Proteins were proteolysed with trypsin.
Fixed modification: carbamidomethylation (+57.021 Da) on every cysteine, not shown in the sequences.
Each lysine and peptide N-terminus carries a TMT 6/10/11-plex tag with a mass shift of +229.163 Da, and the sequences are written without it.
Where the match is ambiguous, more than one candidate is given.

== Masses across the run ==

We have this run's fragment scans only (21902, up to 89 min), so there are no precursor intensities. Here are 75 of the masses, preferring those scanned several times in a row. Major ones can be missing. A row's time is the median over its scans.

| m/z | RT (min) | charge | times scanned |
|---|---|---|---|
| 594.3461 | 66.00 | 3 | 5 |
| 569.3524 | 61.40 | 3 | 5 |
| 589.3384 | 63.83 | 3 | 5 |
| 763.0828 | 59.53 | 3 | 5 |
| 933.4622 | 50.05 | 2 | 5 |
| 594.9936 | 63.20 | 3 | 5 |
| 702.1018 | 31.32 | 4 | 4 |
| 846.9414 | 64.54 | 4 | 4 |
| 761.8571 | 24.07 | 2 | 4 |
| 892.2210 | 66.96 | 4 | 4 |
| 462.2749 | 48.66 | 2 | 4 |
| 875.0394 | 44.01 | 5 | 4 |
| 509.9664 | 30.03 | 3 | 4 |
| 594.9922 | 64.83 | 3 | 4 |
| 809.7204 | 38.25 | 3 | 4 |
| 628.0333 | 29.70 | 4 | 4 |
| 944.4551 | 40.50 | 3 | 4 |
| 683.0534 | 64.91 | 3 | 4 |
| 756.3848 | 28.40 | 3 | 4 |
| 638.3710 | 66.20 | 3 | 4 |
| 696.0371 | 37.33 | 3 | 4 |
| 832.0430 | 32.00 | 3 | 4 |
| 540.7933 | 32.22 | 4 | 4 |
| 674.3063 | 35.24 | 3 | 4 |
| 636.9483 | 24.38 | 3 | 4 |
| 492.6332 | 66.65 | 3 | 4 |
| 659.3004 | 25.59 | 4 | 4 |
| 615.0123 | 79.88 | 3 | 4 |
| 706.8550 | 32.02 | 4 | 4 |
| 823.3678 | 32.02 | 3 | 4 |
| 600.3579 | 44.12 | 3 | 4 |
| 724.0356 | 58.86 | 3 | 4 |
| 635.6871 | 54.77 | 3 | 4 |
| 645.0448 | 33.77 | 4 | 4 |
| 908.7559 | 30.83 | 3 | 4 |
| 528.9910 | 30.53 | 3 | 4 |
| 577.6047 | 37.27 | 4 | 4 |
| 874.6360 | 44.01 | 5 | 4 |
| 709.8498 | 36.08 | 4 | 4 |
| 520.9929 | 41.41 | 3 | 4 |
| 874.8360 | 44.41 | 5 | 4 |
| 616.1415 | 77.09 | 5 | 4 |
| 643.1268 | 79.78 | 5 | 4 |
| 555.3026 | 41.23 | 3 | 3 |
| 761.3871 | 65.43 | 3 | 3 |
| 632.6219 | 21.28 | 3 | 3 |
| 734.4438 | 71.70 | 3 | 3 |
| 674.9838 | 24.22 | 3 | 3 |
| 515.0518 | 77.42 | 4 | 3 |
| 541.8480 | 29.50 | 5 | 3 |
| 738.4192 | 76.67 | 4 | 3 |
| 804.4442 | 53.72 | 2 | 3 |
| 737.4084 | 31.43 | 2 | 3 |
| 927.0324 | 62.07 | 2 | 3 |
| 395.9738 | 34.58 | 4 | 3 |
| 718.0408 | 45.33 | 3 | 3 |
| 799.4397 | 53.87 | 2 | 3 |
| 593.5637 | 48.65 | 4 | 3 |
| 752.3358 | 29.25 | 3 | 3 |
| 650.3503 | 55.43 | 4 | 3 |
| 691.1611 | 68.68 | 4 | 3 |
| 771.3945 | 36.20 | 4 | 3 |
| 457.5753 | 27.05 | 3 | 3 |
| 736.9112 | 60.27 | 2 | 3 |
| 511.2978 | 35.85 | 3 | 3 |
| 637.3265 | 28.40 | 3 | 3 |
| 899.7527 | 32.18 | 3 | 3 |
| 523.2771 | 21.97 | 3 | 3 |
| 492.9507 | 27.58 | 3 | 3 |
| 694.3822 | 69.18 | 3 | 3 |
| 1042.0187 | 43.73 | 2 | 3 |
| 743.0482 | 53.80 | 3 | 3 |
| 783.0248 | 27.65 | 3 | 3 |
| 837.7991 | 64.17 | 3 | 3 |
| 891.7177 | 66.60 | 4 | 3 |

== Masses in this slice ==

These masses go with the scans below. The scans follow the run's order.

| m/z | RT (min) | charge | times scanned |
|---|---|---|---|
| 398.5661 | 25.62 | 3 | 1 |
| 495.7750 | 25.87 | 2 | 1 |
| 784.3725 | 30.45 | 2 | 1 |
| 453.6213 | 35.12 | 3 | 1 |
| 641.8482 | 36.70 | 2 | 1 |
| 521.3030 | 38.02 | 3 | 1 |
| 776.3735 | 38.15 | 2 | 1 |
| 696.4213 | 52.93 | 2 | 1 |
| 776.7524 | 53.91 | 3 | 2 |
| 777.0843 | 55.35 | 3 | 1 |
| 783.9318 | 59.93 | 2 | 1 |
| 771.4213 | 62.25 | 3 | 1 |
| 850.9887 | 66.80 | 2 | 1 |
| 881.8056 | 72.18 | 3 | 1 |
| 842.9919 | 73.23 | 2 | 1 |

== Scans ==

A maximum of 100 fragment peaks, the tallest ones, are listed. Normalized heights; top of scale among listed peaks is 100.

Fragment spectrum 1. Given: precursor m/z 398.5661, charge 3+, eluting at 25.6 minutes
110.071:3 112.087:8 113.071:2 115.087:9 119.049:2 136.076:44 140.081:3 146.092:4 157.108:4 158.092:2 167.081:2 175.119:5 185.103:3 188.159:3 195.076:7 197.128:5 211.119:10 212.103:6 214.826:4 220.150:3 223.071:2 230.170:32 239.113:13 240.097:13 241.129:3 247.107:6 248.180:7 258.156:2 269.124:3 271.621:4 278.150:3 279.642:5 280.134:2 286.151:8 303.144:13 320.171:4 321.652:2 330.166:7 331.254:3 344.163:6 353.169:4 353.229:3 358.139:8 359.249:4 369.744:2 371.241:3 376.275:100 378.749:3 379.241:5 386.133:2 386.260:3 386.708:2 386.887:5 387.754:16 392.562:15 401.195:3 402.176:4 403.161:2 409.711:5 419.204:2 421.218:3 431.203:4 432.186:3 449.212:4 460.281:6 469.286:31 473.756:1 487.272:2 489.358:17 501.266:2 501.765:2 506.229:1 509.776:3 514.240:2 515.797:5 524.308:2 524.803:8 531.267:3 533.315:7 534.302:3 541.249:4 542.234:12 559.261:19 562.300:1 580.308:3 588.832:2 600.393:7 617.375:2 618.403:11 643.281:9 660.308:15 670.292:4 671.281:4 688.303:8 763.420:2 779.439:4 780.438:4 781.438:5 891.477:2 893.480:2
Possible peptides: no peptide assigned

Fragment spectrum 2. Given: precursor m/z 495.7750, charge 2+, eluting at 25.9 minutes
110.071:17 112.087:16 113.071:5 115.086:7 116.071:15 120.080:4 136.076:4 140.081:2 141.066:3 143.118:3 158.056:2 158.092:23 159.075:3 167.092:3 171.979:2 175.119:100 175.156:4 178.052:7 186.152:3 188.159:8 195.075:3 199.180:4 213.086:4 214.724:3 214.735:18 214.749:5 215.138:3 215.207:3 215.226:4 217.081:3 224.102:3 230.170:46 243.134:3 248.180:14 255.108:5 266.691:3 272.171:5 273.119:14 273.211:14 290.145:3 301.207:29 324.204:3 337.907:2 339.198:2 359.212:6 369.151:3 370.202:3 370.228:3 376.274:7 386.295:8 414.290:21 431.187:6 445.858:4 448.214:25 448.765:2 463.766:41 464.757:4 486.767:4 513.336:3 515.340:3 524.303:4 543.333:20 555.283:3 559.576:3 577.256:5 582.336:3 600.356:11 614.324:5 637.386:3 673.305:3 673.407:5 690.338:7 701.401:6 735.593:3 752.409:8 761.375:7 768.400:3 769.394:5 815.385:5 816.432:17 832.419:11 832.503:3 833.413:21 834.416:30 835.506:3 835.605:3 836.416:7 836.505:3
Possible peptides:
1. AIEGTDR 98%
Assigned peaks: 175.12 [y1], 290.15 [y2], 448.21 [y4], 577.26 [y5], 690.34 [y6], 301.21 [b1], 414.29 [b2], 543.33 [b3], 600.36 [b4], 701.40 [b5], 816.43 [b6], 158.09 [y1-NH3], 273.12 [y2-NH3], 431.19 [y4-NH3], 273.21 [a1], 386.30 [a2], 515.34 [a3], 673.41 [a5], 486.77 [prec-H2O++], 141.07 [GT-H2O internal], 159.08 [GT internal], 215.14 [IE-CO internal], 217.08 [TD internal], 243.13 [IE internal], 112.09 [Imm-R-NH3], 230.17 [whole tag]

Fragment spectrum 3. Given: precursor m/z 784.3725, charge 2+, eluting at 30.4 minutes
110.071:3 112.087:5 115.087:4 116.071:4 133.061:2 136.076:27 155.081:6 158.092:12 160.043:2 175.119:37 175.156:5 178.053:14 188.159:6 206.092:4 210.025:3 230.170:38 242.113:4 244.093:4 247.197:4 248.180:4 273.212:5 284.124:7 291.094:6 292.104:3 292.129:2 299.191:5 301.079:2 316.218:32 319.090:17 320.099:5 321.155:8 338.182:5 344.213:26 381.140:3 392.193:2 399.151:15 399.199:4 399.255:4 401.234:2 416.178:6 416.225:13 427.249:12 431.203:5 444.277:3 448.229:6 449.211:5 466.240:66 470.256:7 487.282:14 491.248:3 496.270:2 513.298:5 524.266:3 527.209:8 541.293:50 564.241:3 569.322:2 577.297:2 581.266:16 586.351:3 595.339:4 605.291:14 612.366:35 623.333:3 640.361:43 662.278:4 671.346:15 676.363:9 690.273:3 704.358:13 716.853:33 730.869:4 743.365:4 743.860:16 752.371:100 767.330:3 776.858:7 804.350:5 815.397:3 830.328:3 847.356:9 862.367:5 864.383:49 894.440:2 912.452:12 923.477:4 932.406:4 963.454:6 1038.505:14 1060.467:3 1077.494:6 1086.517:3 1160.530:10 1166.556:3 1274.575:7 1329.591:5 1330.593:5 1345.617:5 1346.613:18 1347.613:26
Possible peptides:
1. NM(ox)NVPGEDQYR 99%
Assigned peaks: 175.12 [y1], 338.18 [y2], 466.24 [y3], 581.27 [y4], 767.33 [y6], 864.38 [y7], 963.45 [y8], 1077.49 [y9], 344.21 [b1], 491.25 [b2], 605.29 [b3], 704.36 [b4], 158.09 [y1-NH3], 321.16 [y2-NH3], 448.23 [y3-H2O], 449.21 [y3-NH3], 564.24 [y4-NH3], 847.36 [y7-NH3], 1060.47 [y9-NH3], 1160.53 [y10-CH4SO], 427.25 [b2-CH4SO], 541.29 [b3-CH4SO], 640.36 [b4-CH4SO], 923.48 [b7-CH4SO], 1038.51 [b8-CH4SO], 1166.56 [b9-CH4SO], 316.22 [a1], 577.30 [a3], 676.36 [a4], 752.37 [prec-CH4SO++], 284.12 [PGE internal], 399.15 [PGED internal], 527.21 [PGEDQ internal], 690.27 [PGEDQY internal], 112.09 [Imm-R-NH3], 136.08 [Imm-Y], 230.17 [whole tag]

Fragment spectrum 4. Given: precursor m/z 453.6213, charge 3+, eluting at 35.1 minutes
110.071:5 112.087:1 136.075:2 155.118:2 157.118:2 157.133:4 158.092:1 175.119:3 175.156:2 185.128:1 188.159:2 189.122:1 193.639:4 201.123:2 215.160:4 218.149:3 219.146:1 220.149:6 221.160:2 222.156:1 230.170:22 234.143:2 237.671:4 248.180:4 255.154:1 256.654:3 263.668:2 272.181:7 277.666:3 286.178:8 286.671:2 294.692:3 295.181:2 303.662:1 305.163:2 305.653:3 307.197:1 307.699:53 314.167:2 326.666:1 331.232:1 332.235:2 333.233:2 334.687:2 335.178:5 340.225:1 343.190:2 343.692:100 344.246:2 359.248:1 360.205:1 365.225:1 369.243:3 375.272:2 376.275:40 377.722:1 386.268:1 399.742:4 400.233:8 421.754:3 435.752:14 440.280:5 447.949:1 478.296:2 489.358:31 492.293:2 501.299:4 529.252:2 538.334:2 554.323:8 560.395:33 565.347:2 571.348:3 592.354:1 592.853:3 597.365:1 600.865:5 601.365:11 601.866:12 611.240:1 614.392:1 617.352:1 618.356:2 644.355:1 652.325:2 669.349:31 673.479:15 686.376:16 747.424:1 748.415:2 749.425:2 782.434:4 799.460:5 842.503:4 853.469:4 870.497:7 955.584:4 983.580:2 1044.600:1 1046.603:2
Possible peptides:
1. RANDIALK 99%
Assigned peaks: 376.28 [y1], 489.36 [y2], 560.40 [y3], 673.48 [y4], 386.27 [b1], 193.64 [b1++], 571.35 [b3], 286.18 [b3++], 686.38 [b4], 343.69 [b4++], 799.46 [b5], 400.23 [b5++], 870.50 [b6], 435.75 [b6++], 983.58 [b7], 492.29 [b7++], 359.25 [y1-NH3], 478.30 [y7-H2O++], 440.28 [b2-NH3], 220.15 [b2-H2O++], 554.32 [b3-NH3], 277.67 [b3-NH3++], 669.35 [b4-NH3], 334.69 [b4-H2O++], 335.18 [b4-NH3++], 782.43 [b5-NH3], 853.47 [b6-NH3], 842.50 [a6], 955.58 [a7], 447.95 [prec-NH3+++], 157.13 [IA-CO internal], 185.13 [IA internal], 112.09 [Imm-R-NH3], 230.17 [whole tag]

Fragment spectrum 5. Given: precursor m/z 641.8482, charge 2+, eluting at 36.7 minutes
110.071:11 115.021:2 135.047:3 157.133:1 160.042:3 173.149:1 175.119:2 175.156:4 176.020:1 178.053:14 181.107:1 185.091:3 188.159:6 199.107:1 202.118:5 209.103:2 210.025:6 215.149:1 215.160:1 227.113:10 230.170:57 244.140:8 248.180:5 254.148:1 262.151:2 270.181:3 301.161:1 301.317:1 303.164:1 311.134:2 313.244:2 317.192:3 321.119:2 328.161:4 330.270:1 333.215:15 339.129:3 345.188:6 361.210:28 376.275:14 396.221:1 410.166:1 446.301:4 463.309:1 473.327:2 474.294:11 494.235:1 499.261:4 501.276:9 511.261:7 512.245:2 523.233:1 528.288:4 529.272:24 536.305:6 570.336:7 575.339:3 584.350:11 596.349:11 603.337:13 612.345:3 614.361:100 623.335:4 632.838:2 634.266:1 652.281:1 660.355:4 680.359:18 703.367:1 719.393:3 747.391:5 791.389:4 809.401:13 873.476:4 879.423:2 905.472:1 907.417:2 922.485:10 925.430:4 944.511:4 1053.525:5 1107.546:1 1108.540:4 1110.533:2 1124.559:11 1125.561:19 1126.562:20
Possible peptides:
1. MIEGSCK 99%
Assigned peaks: 376.28 [y1], 536.31 [y2], 623.34 [y3], 680.36 [y4], 809.40 [y5], 922.49 [y6], 361.21 [b1], 474.29 [b2], 603.34 [b3], 660.36 [b4], 747.39 [b5], 907.42 [b6], 791.39 [y5-H2O], 333.22 [a1], 446.30 [a2], 575.34 [a3], 719.39 [a5], 879.42 [a6], 632.84 [prec-H2O++], 230.17 [whole tag]

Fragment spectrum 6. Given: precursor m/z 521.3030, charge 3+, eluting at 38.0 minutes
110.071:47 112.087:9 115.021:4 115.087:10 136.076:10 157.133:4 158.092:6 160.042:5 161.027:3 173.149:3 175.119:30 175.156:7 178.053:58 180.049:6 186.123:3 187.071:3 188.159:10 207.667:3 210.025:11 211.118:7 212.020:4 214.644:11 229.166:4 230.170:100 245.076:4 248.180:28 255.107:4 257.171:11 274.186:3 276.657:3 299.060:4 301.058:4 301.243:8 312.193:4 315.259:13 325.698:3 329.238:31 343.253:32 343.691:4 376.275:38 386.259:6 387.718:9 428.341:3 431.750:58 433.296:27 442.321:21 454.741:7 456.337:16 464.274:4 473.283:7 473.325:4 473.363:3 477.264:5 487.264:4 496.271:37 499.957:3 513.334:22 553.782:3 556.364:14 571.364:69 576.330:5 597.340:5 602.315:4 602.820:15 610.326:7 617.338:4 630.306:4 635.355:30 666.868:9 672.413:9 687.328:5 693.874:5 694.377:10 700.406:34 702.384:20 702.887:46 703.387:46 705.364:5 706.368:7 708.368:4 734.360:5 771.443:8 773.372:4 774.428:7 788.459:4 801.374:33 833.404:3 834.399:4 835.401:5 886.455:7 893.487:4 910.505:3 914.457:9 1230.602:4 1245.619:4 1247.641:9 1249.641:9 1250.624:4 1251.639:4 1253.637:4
Possible peptides:
1. LIDEARDSGK 99%
Assigned peaks: 376.28 [y1], 433.30 [y2], 635.36 [y4], 431.75 [y6++], 496.27 [y7++], 553.78 [y8++], 610.33 [y9++], 343.25 [b1], 456.34 [b2], 571.36 [b3], 700.41 [b4], 771.44 [b5], 464.27 [b6++], 617.34 [y4-H2O], 774.43 [y5-NH3], 387.72 [y5-NH3++], 487.26 [y7-H2O++], 315.26 [a1], 428.34 [a2], 672.41 [a4], 112.09 [Imm-R-NH3], 230.17 [whole tag]

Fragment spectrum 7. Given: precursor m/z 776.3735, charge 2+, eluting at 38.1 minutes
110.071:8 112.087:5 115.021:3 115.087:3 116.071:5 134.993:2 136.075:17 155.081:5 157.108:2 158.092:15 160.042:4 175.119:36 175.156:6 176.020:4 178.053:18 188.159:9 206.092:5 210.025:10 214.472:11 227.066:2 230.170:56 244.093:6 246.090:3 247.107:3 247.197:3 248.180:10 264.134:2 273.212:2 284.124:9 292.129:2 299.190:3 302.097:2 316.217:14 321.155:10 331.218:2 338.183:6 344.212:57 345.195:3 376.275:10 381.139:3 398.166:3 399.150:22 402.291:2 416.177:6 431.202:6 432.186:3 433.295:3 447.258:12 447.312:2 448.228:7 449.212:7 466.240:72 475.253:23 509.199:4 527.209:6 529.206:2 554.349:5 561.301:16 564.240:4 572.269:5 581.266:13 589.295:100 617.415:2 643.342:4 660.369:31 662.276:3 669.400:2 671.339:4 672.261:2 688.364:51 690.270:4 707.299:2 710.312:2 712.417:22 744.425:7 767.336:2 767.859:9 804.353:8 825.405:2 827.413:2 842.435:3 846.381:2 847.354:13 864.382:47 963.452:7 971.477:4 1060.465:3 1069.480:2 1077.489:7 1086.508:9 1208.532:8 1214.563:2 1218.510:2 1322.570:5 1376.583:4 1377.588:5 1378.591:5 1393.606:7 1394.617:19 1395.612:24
Against scan 3, the neutral mass is about 16.00 Da lighter. Shared peaks include scan 3's y1, y2, y3, y4, y6, y7, y8 and y9. Shifted by that mass: that scan's b2 to 475.25, b3 to 589.30, b4 to 688.36.
Possible peptides:
1. NMNVPGEDQYR 99%
Assigned peaks: 175.12 [y1], 338.18 [y2], 466.24 [y3], 581.27 [y4], 710.31 [y5], 767.34 [y6], 864.38 [y7], 963.45 [y8], 1077.49 [y9], 1208.53 [y10], 344.21 [b1], 475.25 [b2], 589.30 [b3], 688.36 [b4], 842.44 [b6], 971.48 [b7], 1086.51 [b8], 1214.56 [b9], 157.11 [y1-H2O], 158.09 [y1-NH3], 321.16 [y2-NH3], 448.23 [y3-H2O], 449.21 [y3-NH3], 564.24 [y4-NH3], 847.35 [y7-NH3], 1060.47 [y9-NH3], 572.27 [b3-NH3], 671.34 [b4-NH3], 825.41 [b6-NH3], 1069.48 [b8-NH3], 316.22 [a1], 447.26 [a2], 561.30 [a3], 660.37 [a4], 767.86 [prec-NH3++], 155.08 [PG internal], 244.09 [DQ internal], 246.09 [MN internal], 264.13 [QY-CO internal], 284.12 [PGE internal], 292.13 [QY internal], 302.10 [GED internal], 399.15 [PGED internal], 527.21 [PGEDQ internal], 690.27 [PGEDQY internal], 112.09 [Imm-R-NH3], 136.08 [Imm-Y], 230.17 [whole tag]

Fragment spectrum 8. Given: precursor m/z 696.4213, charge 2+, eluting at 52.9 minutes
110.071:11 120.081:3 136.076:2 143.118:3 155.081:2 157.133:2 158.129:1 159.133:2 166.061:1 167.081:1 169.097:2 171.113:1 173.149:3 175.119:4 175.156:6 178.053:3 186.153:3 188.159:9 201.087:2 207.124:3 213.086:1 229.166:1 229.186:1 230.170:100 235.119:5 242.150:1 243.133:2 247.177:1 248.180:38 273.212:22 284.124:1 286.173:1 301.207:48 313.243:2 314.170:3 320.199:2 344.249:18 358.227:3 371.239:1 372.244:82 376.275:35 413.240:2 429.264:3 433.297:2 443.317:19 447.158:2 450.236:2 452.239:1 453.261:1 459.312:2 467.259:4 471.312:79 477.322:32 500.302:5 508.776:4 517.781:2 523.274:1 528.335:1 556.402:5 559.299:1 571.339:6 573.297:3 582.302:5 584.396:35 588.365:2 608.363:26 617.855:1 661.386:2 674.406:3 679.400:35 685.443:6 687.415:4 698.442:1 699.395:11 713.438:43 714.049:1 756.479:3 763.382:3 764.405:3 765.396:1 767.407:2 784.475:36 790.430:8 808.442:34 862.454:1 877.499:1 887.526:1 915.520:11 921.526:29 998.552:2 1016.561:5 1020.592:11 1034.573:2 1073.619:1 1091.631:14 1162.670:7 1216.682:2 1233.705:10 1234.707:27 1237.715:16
Possible peptides:
1. AAVIEAMTK 99%
Assigned peaks: 376.28 [y1], 477.32 [y2], 608.36 [y3], 679.40 [y4], 808.44 [y5], 921.53 [y6], 1020.59 [y7], 1091.63 [y8], 301.21 [b1], 372.24 [b2], 471.31 [b3], 584.40 [b4], 713.44 [b5], 784.48 [b6], 915.52 [b7], 1016.56 [b8], 459.31 [y2-H2O], 661.39 [y4-H2O], 790.43 [y5-H2O], 1073.62 [y8-H2O], 998.55 [b8-H2O], 273.21 [a1], 344.25 [a2], 443.32 [a3], 556.40 [a4], 685.44 [a5], 756.48 [a6], 887.53 [a7], 687.42 [prec-H2O++], 143.12 [AV-CO internal], 171.11 [AV internal], 201.09 [EA internal], 243.13 [IE internal], 314.17 [IEA internal], 413.24 [AVIE internal], 230.17 [whole tag]

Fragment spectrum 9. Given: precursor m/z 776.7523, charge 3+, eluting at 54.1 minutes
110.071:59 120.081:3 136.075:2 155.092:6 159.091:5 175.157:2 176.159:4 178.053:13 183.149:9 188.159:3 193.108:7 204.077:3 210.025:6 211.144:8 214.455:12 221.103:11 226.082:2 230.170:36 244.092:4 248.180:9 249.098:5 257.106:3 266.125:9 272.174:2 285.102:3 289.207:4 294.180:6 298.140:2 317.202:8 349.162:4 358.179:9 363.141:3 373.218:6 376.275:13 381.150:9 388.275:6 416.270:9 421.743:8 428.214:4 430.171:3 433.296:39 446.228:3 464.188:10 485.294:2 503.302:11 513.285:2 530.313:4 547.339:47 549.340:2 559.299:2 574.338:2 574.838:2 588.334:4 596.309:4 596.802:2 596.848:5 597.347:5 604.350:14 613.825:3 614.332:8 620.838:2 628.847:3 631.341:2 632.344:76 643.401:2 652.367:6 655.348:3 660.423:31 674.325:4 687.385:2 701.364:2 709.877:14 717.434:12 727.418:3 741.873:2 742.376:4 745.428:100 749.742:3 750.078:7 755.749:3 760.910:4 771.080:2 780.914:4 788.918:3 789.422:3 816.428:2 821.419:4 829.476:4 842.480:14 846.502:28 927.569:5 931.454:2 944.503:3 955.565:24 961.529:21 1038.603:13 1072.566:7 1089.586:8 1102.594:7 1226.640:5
Possible peptides:
1. SVSELPIM(ox)HQDWLNGK 99%
Assigned peaks: 376.28 [y1], 433.30 [y2], 547.34 [y3], 660.42 [y4], 846.50 [y5], 961.53 [y6], 1089.59 [y7], 1226.64 [y8], 613.83 [y8++], 317.20 [b1], 416.27 [b2], 503.30 [b3], 632.34 [b4], 745.43 [b5], 842.48 [b6], 955.57 [b7], 1102.59 [b8], 741.87 [b11++], 530.31 [y3-NH3], 643.40 [y4-NH3], 829.48 [y5-NH3], 944.50 [y6-NH3], 1072.57 [y7-NH3], 485.29 [b3-H2O], 614.33 [b4-H2O], 727.42 [b5-H2O], 1038.60 [b8-CH4SO], 289.21 [a1], 388.28 [a2], 604.35 [a4], 717.43 [a5], 927.57 [a7], 771.08 [prec-NH3+++], 183.15 [LP-CO internal], 211.14 [LP internal], 244.09 [QD internal], 257.11 [M(ox)H-CO internal], 266.13 [HQ internal], 285.10 [M(ox)H internal], 358.18 [PIM(ox) internal], 381.15 [HQD internal], 430.17 [QDW internal], 110.07 [Imm-H], 159.09 [Imm-W], 230.17 [whole tag], 742.38 [b11++ isotope]

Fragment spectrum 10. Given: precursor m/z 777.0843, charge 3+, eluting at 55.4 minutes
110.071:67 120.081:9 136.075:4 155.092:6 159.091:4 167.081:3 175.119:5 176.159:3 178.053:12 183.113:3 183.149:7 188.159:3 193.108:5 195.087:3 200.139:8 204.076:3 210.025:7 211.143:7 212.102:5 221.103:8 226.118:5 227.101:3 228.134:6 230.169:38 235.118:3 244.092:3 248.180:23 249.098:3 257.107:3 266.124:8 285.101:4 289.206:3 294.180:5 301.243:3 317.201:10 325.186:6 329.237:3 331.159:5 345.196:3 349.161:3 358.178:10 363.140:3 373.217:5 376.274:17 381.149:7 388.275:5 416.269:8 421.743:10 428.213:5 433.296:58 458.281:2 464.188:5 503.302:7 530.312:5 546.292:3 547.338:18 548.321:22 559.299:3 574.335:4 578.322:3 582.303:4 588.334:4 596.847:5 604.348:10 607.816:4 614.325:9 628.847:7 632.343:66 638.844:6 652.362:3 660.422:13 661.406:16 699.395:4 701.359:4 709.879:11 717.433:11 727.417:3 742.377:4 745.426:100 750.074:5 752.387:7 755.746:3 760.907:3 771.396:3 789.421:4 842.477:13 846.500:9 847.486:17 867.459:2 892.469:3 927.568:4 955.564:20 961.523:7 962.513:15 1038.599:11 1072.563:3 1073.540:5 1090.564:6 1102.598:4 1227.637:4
Compared with scan 9, the neutral mass is about 1.00 Da heavier. Recurring here: that scan's b3, b4, b5, b6, b7, b8, y1 and y2. Shifted by that mass: scan 9's y4 to 661.41, y5 to 847.49, y6 to 962.51, y7 to 1090.56, y8 to 1227.64.
Possible peptides:
1. SVSELPIM(ox)HQDWLN(deam)GK 90%
Assigned peaks: 376.27 [y1], 433.30 [y2], 548.32 [y3], 661.41 [y4], 847.49 [y5], 962.51 [y6], 1090.56 [y7], 1227.64 [y8], 317.20 [b1], 416.27 [b2], 503.30 [b3], 632.34 [b4], 745.43 [b5], 842.48 [b6], 955.56 [b7], 1102.60 [b8], 530.31 [y3-H2O], 1072.56 [y7-H2O], 1073.54 [y7-NH3], 727.42 [b5-H2O], 1038.60 [b8-CH4SO], 289.21 [a1], 388.28 [a2], 604.35 [a4], 717.43 [a5], 927.57 [a7], 755.75 [prec-CH4SO+++], 771.40 [prec-NH3+++], 183.15 [LP-CO internal], 211.14 [LP internal], 244.09 [QD internal], 257.11 [M(ox)H-CO internal], 266.12 [HQ internal], 285.10 [M(ox)H internal], 358.18 [PIM(ox) internal], 381.15 [HQD internal], 110.07 [Imm-H], 159.09 [Imm-W], 230.17 [whole tag]

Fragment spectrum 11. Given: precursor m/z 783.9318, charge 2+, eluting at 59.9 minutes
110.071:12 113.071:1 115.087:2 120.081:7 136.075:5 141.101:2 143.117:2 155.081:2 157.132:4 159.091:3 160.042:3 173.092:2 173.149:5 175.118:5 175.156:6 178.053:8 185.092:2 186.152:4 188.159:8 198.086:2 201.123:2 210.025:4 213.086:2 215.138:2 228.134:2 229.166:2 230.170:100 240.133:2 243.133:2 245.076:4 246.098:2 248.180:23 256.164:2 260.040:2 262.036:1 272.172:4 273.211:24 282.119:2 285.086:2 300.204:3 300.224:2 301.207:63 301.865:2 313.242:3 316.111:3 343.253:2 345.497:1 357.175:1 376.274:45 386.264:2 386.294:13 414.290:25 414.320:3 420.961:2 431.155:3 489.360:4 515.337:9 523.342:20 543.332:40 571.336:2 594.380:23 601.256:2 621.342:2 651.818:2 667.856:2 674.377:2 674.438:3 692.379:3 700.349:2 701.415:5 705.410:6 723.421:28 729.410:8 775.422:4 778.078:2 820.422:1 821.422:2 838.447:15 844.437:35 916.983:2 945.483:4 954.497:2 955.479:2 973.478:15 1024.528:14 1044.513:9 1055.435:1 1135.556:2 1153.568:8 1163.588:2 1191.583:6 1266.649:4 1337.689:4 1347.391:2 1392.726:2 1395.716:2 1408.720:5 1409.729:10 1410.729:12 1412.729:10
Possible peptides:
1. AIEWDEAFK 99%
Assigned peaks: 376.27 [y1], 523.34 [y2], 594.38 [y3], 723.42 [y4], 838.45 [y5], 1024.53 [y6], 1153.57 [y7], 1266.65 [y8], 301.21 [b1], 414.29 [b2], 543.33 [b3], 729.41 [b4], 844.44 [b5], 973.48 [b6], 1044.51 [b7], 1191.58 [b8], 705.41 [y4-H2O], 821.42 [y5-NH3], 1135.56 [y7-H2O], 273.21 [a1], 386.29 [a2], 515.34 [a3], 701.42 [a4], 945.48 [a6], 1163.59 [a8], 775.42 [prec-NH3++], 215.14 [IE-CO internal], 243.13 [IE internal], 245.08 [DE internal], 316.11 [DEA internal], 431.16 [EWD internal], 120.08 [Imm-F], 159.09 [Imm-W], 230.17 [whole tag]

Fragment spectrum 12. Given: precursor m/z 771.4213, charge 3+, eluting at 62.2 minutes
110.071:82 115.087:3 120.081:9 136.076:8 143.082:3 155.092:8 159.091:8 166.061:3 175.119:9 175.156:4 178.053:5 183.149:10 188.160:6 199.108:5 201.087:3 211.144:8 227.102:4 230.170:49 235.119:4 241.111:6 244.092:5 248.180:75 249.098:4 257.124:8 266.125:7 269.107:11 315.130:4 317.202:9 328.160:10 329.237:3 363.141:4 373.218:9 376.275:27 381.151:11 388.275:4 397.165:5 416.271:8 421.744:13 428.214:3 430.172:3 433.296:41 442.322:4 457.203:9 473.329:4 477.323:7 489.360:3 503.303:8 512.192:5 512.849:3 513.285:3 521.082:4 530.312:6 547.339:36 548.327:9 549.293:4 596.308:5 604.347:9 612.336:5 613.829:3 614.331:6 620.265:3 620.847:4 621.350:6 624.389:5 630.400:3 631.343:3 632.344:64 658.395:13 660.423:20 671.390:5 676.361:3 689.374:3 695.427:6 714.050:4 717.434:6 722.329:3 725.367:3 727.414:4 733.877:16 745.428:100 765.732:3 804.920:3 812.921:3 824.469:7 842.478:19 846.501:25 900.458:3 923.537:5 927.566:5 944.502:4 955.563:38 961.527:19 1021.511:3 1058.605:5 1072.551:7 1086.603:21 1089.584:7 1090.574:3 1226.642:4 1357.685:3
Relative to scan 9, this peptide measures about 15.99 Da lighter. Shared peaks include scan 9's y2, y3, y4, y5, y6, y7, y8 and y8++. Shifted by that mass, divided by the ion's charge: scan 9's b8 to 1086.60, b11++ to 733.88.
Possible peptides:
1. SVSELPIMHQDWLNGK 99%
Assigned peaks: 376.28 [y1], 433.30 [y2], 547.34 [y3], 660.42 [y4], 846.50 [y5], 961.53 [y6], 1089.58 [y7], 1226.64 [y8], 613.83 [y8++], 1357.69 [y9], 317.20 [b1], 416.27 [b2], 503.30 [b3], 632.34 [b4], 745.43 [b5], 842.48 [b6], 955.56 [b7], 1086.60 [b8], 612.34 [b9++], 676.36 [b10++], 733.88 [b11++], 530.31 [y3-NH3], 944.50 [y6-NH3], 1072.55 [y7-NH3], 614.33 [b4-H2O], 727.41 [b5-H2O], 824.47 [b6-H2O], 725.37 [b11-NH3++], 388.28 [a2], 604.35 [a4], 717.43 [a5], 927.57 [a7], 1058.61 [a8], 183.15 [LP-CO internal], 211.14 [LP internal], 241.11 [MH-CO internal], 244.09 [QD internal], 266.13 [HQ internal], 269.11 [MH internal], 381.15 [HQD internal], 397.17 [MHQ internal], 430.17 [QDW internal], 512.19 [MHQD internal], 722.33 [PIMHQD internal], 110.07 [Imm-H], 159.09 [Imm-W], 230.17 [whole tag]

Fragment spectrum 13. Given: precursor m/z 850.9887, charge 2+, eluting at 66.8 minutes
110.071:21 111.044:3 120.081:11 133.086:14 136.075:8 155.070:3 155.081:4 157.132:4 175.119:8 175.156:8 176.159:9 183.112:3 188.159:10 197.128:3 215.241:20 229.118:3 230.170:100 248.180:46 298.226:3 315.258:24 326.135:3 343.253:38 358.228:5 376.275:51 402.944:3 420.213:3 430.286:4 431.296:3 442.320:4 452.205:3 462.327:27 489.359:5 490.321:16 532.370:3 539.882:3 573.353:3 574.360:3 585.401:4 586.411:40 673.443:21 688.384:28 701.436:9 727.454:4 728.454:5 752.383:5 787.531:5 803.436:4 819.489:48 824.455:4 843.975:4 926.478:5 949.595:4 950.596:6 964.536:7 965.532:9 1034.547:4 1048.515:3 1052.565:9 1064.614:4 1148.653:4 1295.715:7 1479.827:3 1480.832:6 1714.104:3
Possible peptides:
1. LFM(ox)DYLSPLK 99%
Assigned peaks: 376.28 [y1], 489.36 [y2], 586.41 [y3], 673.44 [y4], 949.60 [y6], 1064.61 [y7], 343.25 [b1], 490.32 [b2], 752.38 [b4], 688.38 [b4-CH4SO], 964.54 [b6-CH4SO], 315.26 [a1], 462.33 [a2], 120.08 [Imm-F], 136.08 [Imm-Y], 230.17 [whole tag]

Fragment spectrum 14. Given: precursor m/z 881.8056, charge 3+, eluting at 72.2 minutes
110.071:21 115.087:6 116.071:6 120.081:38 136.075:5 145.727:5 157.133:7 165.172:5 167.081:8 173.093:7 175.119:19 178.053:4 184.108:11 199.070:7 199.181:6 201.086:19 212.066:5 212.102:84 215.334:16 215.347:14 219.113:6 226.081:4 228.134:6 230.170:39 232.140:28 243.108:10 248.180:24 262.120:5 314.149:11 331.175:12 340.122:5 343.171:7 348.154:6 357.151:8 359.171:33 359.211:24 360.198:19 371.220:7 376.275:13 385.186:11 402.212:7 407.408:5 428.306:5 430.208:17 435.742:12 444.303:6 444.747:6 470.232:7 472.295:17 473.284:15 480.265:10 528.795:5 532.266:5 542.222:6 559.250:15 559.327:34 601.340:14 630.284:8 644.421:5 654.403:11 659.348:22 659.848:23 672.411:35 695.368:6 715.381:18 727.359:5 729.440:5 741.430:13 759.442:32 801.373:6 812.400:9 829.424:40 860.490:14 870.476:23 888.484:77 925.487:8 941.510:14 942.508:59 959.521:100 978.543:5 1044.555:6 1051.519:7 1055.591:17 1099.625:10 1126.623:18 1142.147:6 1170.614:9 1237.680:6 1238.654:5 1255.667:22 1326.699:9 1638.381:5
Possible peptides:
1. EISLSEAPNFAEAIINNQIQGR 99%
Assigned peaks: 175.12 [y1], 232.14 [y2], 360.20 [y3], 473.28 [y4], 601.34 [y5], 715.38 [y6], 829.42 [y7], 942.51 [y8], 1055.59 [y9], 1126.62 [y10], 1255.67 [y11], 1326.70 [y12], 359.21 [b1], 472.30 [b2], 559.33 [b3], 672.41 [b4], 759.44 [b5], 888.48 [b6], 959.52 [b7], 1170.61 [b9], 343.17 [y3-NH3], 812.40 [y7-NH3], 925.49 [y8-NH3], 1238.65 [y11-NH3], 654.40 [b4-H2O], 741.43 [b5-H2O], 870.48 [b6-H2O], 941.51 [b7-H2O], 444.30 [a2], 860.49 [a6], 173.09 [EA-CO internal], 184.11 [PN-CO internal], 201.09 [EA internal], 212.10 [PN internal], 219.11 [FA internal], 228.13 [IN internal], 243.11 [NQ internal], 348.15 [FAE internal], 357.15 [NNQ internal], 359.17 [PNF internal], 430.21 [APNF internal], 470.23 [INNQ internal], 559.25 [PNFAE internal], 630.28 [PNFAEA internal], 120.08 [Imm-F], 230.17 [whole tag]

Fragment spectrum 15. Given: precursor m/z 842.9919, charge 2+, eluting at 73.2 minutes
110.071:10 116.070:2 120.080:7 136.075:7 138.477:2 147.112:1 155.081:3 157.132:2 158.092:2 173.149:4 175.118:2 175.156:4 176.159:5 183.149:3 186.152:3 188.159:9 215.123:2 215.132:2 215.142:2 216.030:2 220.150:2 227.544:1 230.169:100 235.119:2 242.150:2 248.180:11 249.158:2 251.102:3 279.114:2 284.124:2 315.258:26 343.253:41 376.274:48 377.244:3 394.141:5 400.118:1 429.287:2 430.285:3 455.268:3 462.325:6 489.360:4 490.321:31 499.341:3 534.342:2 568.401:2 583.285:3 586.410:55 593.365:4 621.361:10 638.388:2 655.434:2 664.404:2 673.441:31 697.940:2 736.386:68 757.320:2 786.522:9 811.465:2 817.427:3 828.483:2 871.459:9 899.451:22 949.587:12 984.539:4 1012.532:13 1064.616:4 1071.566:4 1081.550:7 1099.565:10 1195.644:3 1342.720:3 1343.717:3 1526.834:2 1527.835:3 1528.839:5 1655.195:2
Compared with scan 13, this peptide measures about 15.99 Da lighter. Shared peaks include that scan's b1, b2, y1, y2, y3, y4, y6 and y7. Shifted by that mass: that scan's b4 to 736.39.
Possible peptides:
1. LFMDYLSPLK 99%
Assigned peaks: 376.27 [y1], 489.36 [y2], 586.41 [y3], 673.44 [y4], 786.52 [y5], 949.59 [y6], 1064.62 [y7], 1195.64 [y8], 1342.72 [y9], 343.25 [b1], 490.32 [b2], 621.36 [b3], 736.39 [b4], 899.45 [b5], 1012.53 [b6], 1099.57 [b7], 568.40 [y3-H2O], 655.43 [y4-H2O], 1081.55 [b7-H2O], 315.26 [a1], 462.33 [a2], 593.37 [a3], 871.46 [a5], 984.54 [a6], 1071.57 [a7], 279.11 [FM internal], 394.14 [FMD internal], 120.08 [Imm-F], 136.08 [Imm-Y], 230.17 [whole tag], 1343.72 [y9 isotope]

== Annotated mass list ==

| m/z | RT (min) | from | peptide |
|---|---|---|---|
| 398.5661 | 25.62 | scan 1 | not assigned |
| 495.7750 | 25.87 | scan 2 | AIEGTDR |
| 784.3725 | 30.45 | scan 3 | NM(ox)NVPGEDQYR |
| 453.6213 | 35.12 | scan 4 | RANDIALK |
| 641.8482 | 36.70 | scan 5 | MIEGSCK |
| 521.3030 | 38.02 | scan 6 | LIDEARDSGK |
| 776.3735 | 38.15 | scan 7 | NMNVPGEDQYR |
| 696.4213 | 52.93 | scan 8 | AAVIEAMTK |
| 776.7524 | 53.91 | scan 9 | SVSELPIM(ox)HQDWLNGK |
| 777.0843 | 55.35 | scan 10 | SVSELPIM(ox)HQDWLN(deam)GK |
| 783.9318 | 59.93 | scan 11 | AIEWDEAFK |
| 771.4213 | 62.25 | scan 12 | SVSELPIMHQDWLNGK |
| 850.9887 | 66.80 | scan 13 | LFM(ox)DYLSPLK |
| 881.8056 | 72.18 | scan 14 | EISLSEAPNFAEAIINNQIQGR |
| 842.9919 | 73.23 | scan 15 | LFMDYLSPLK |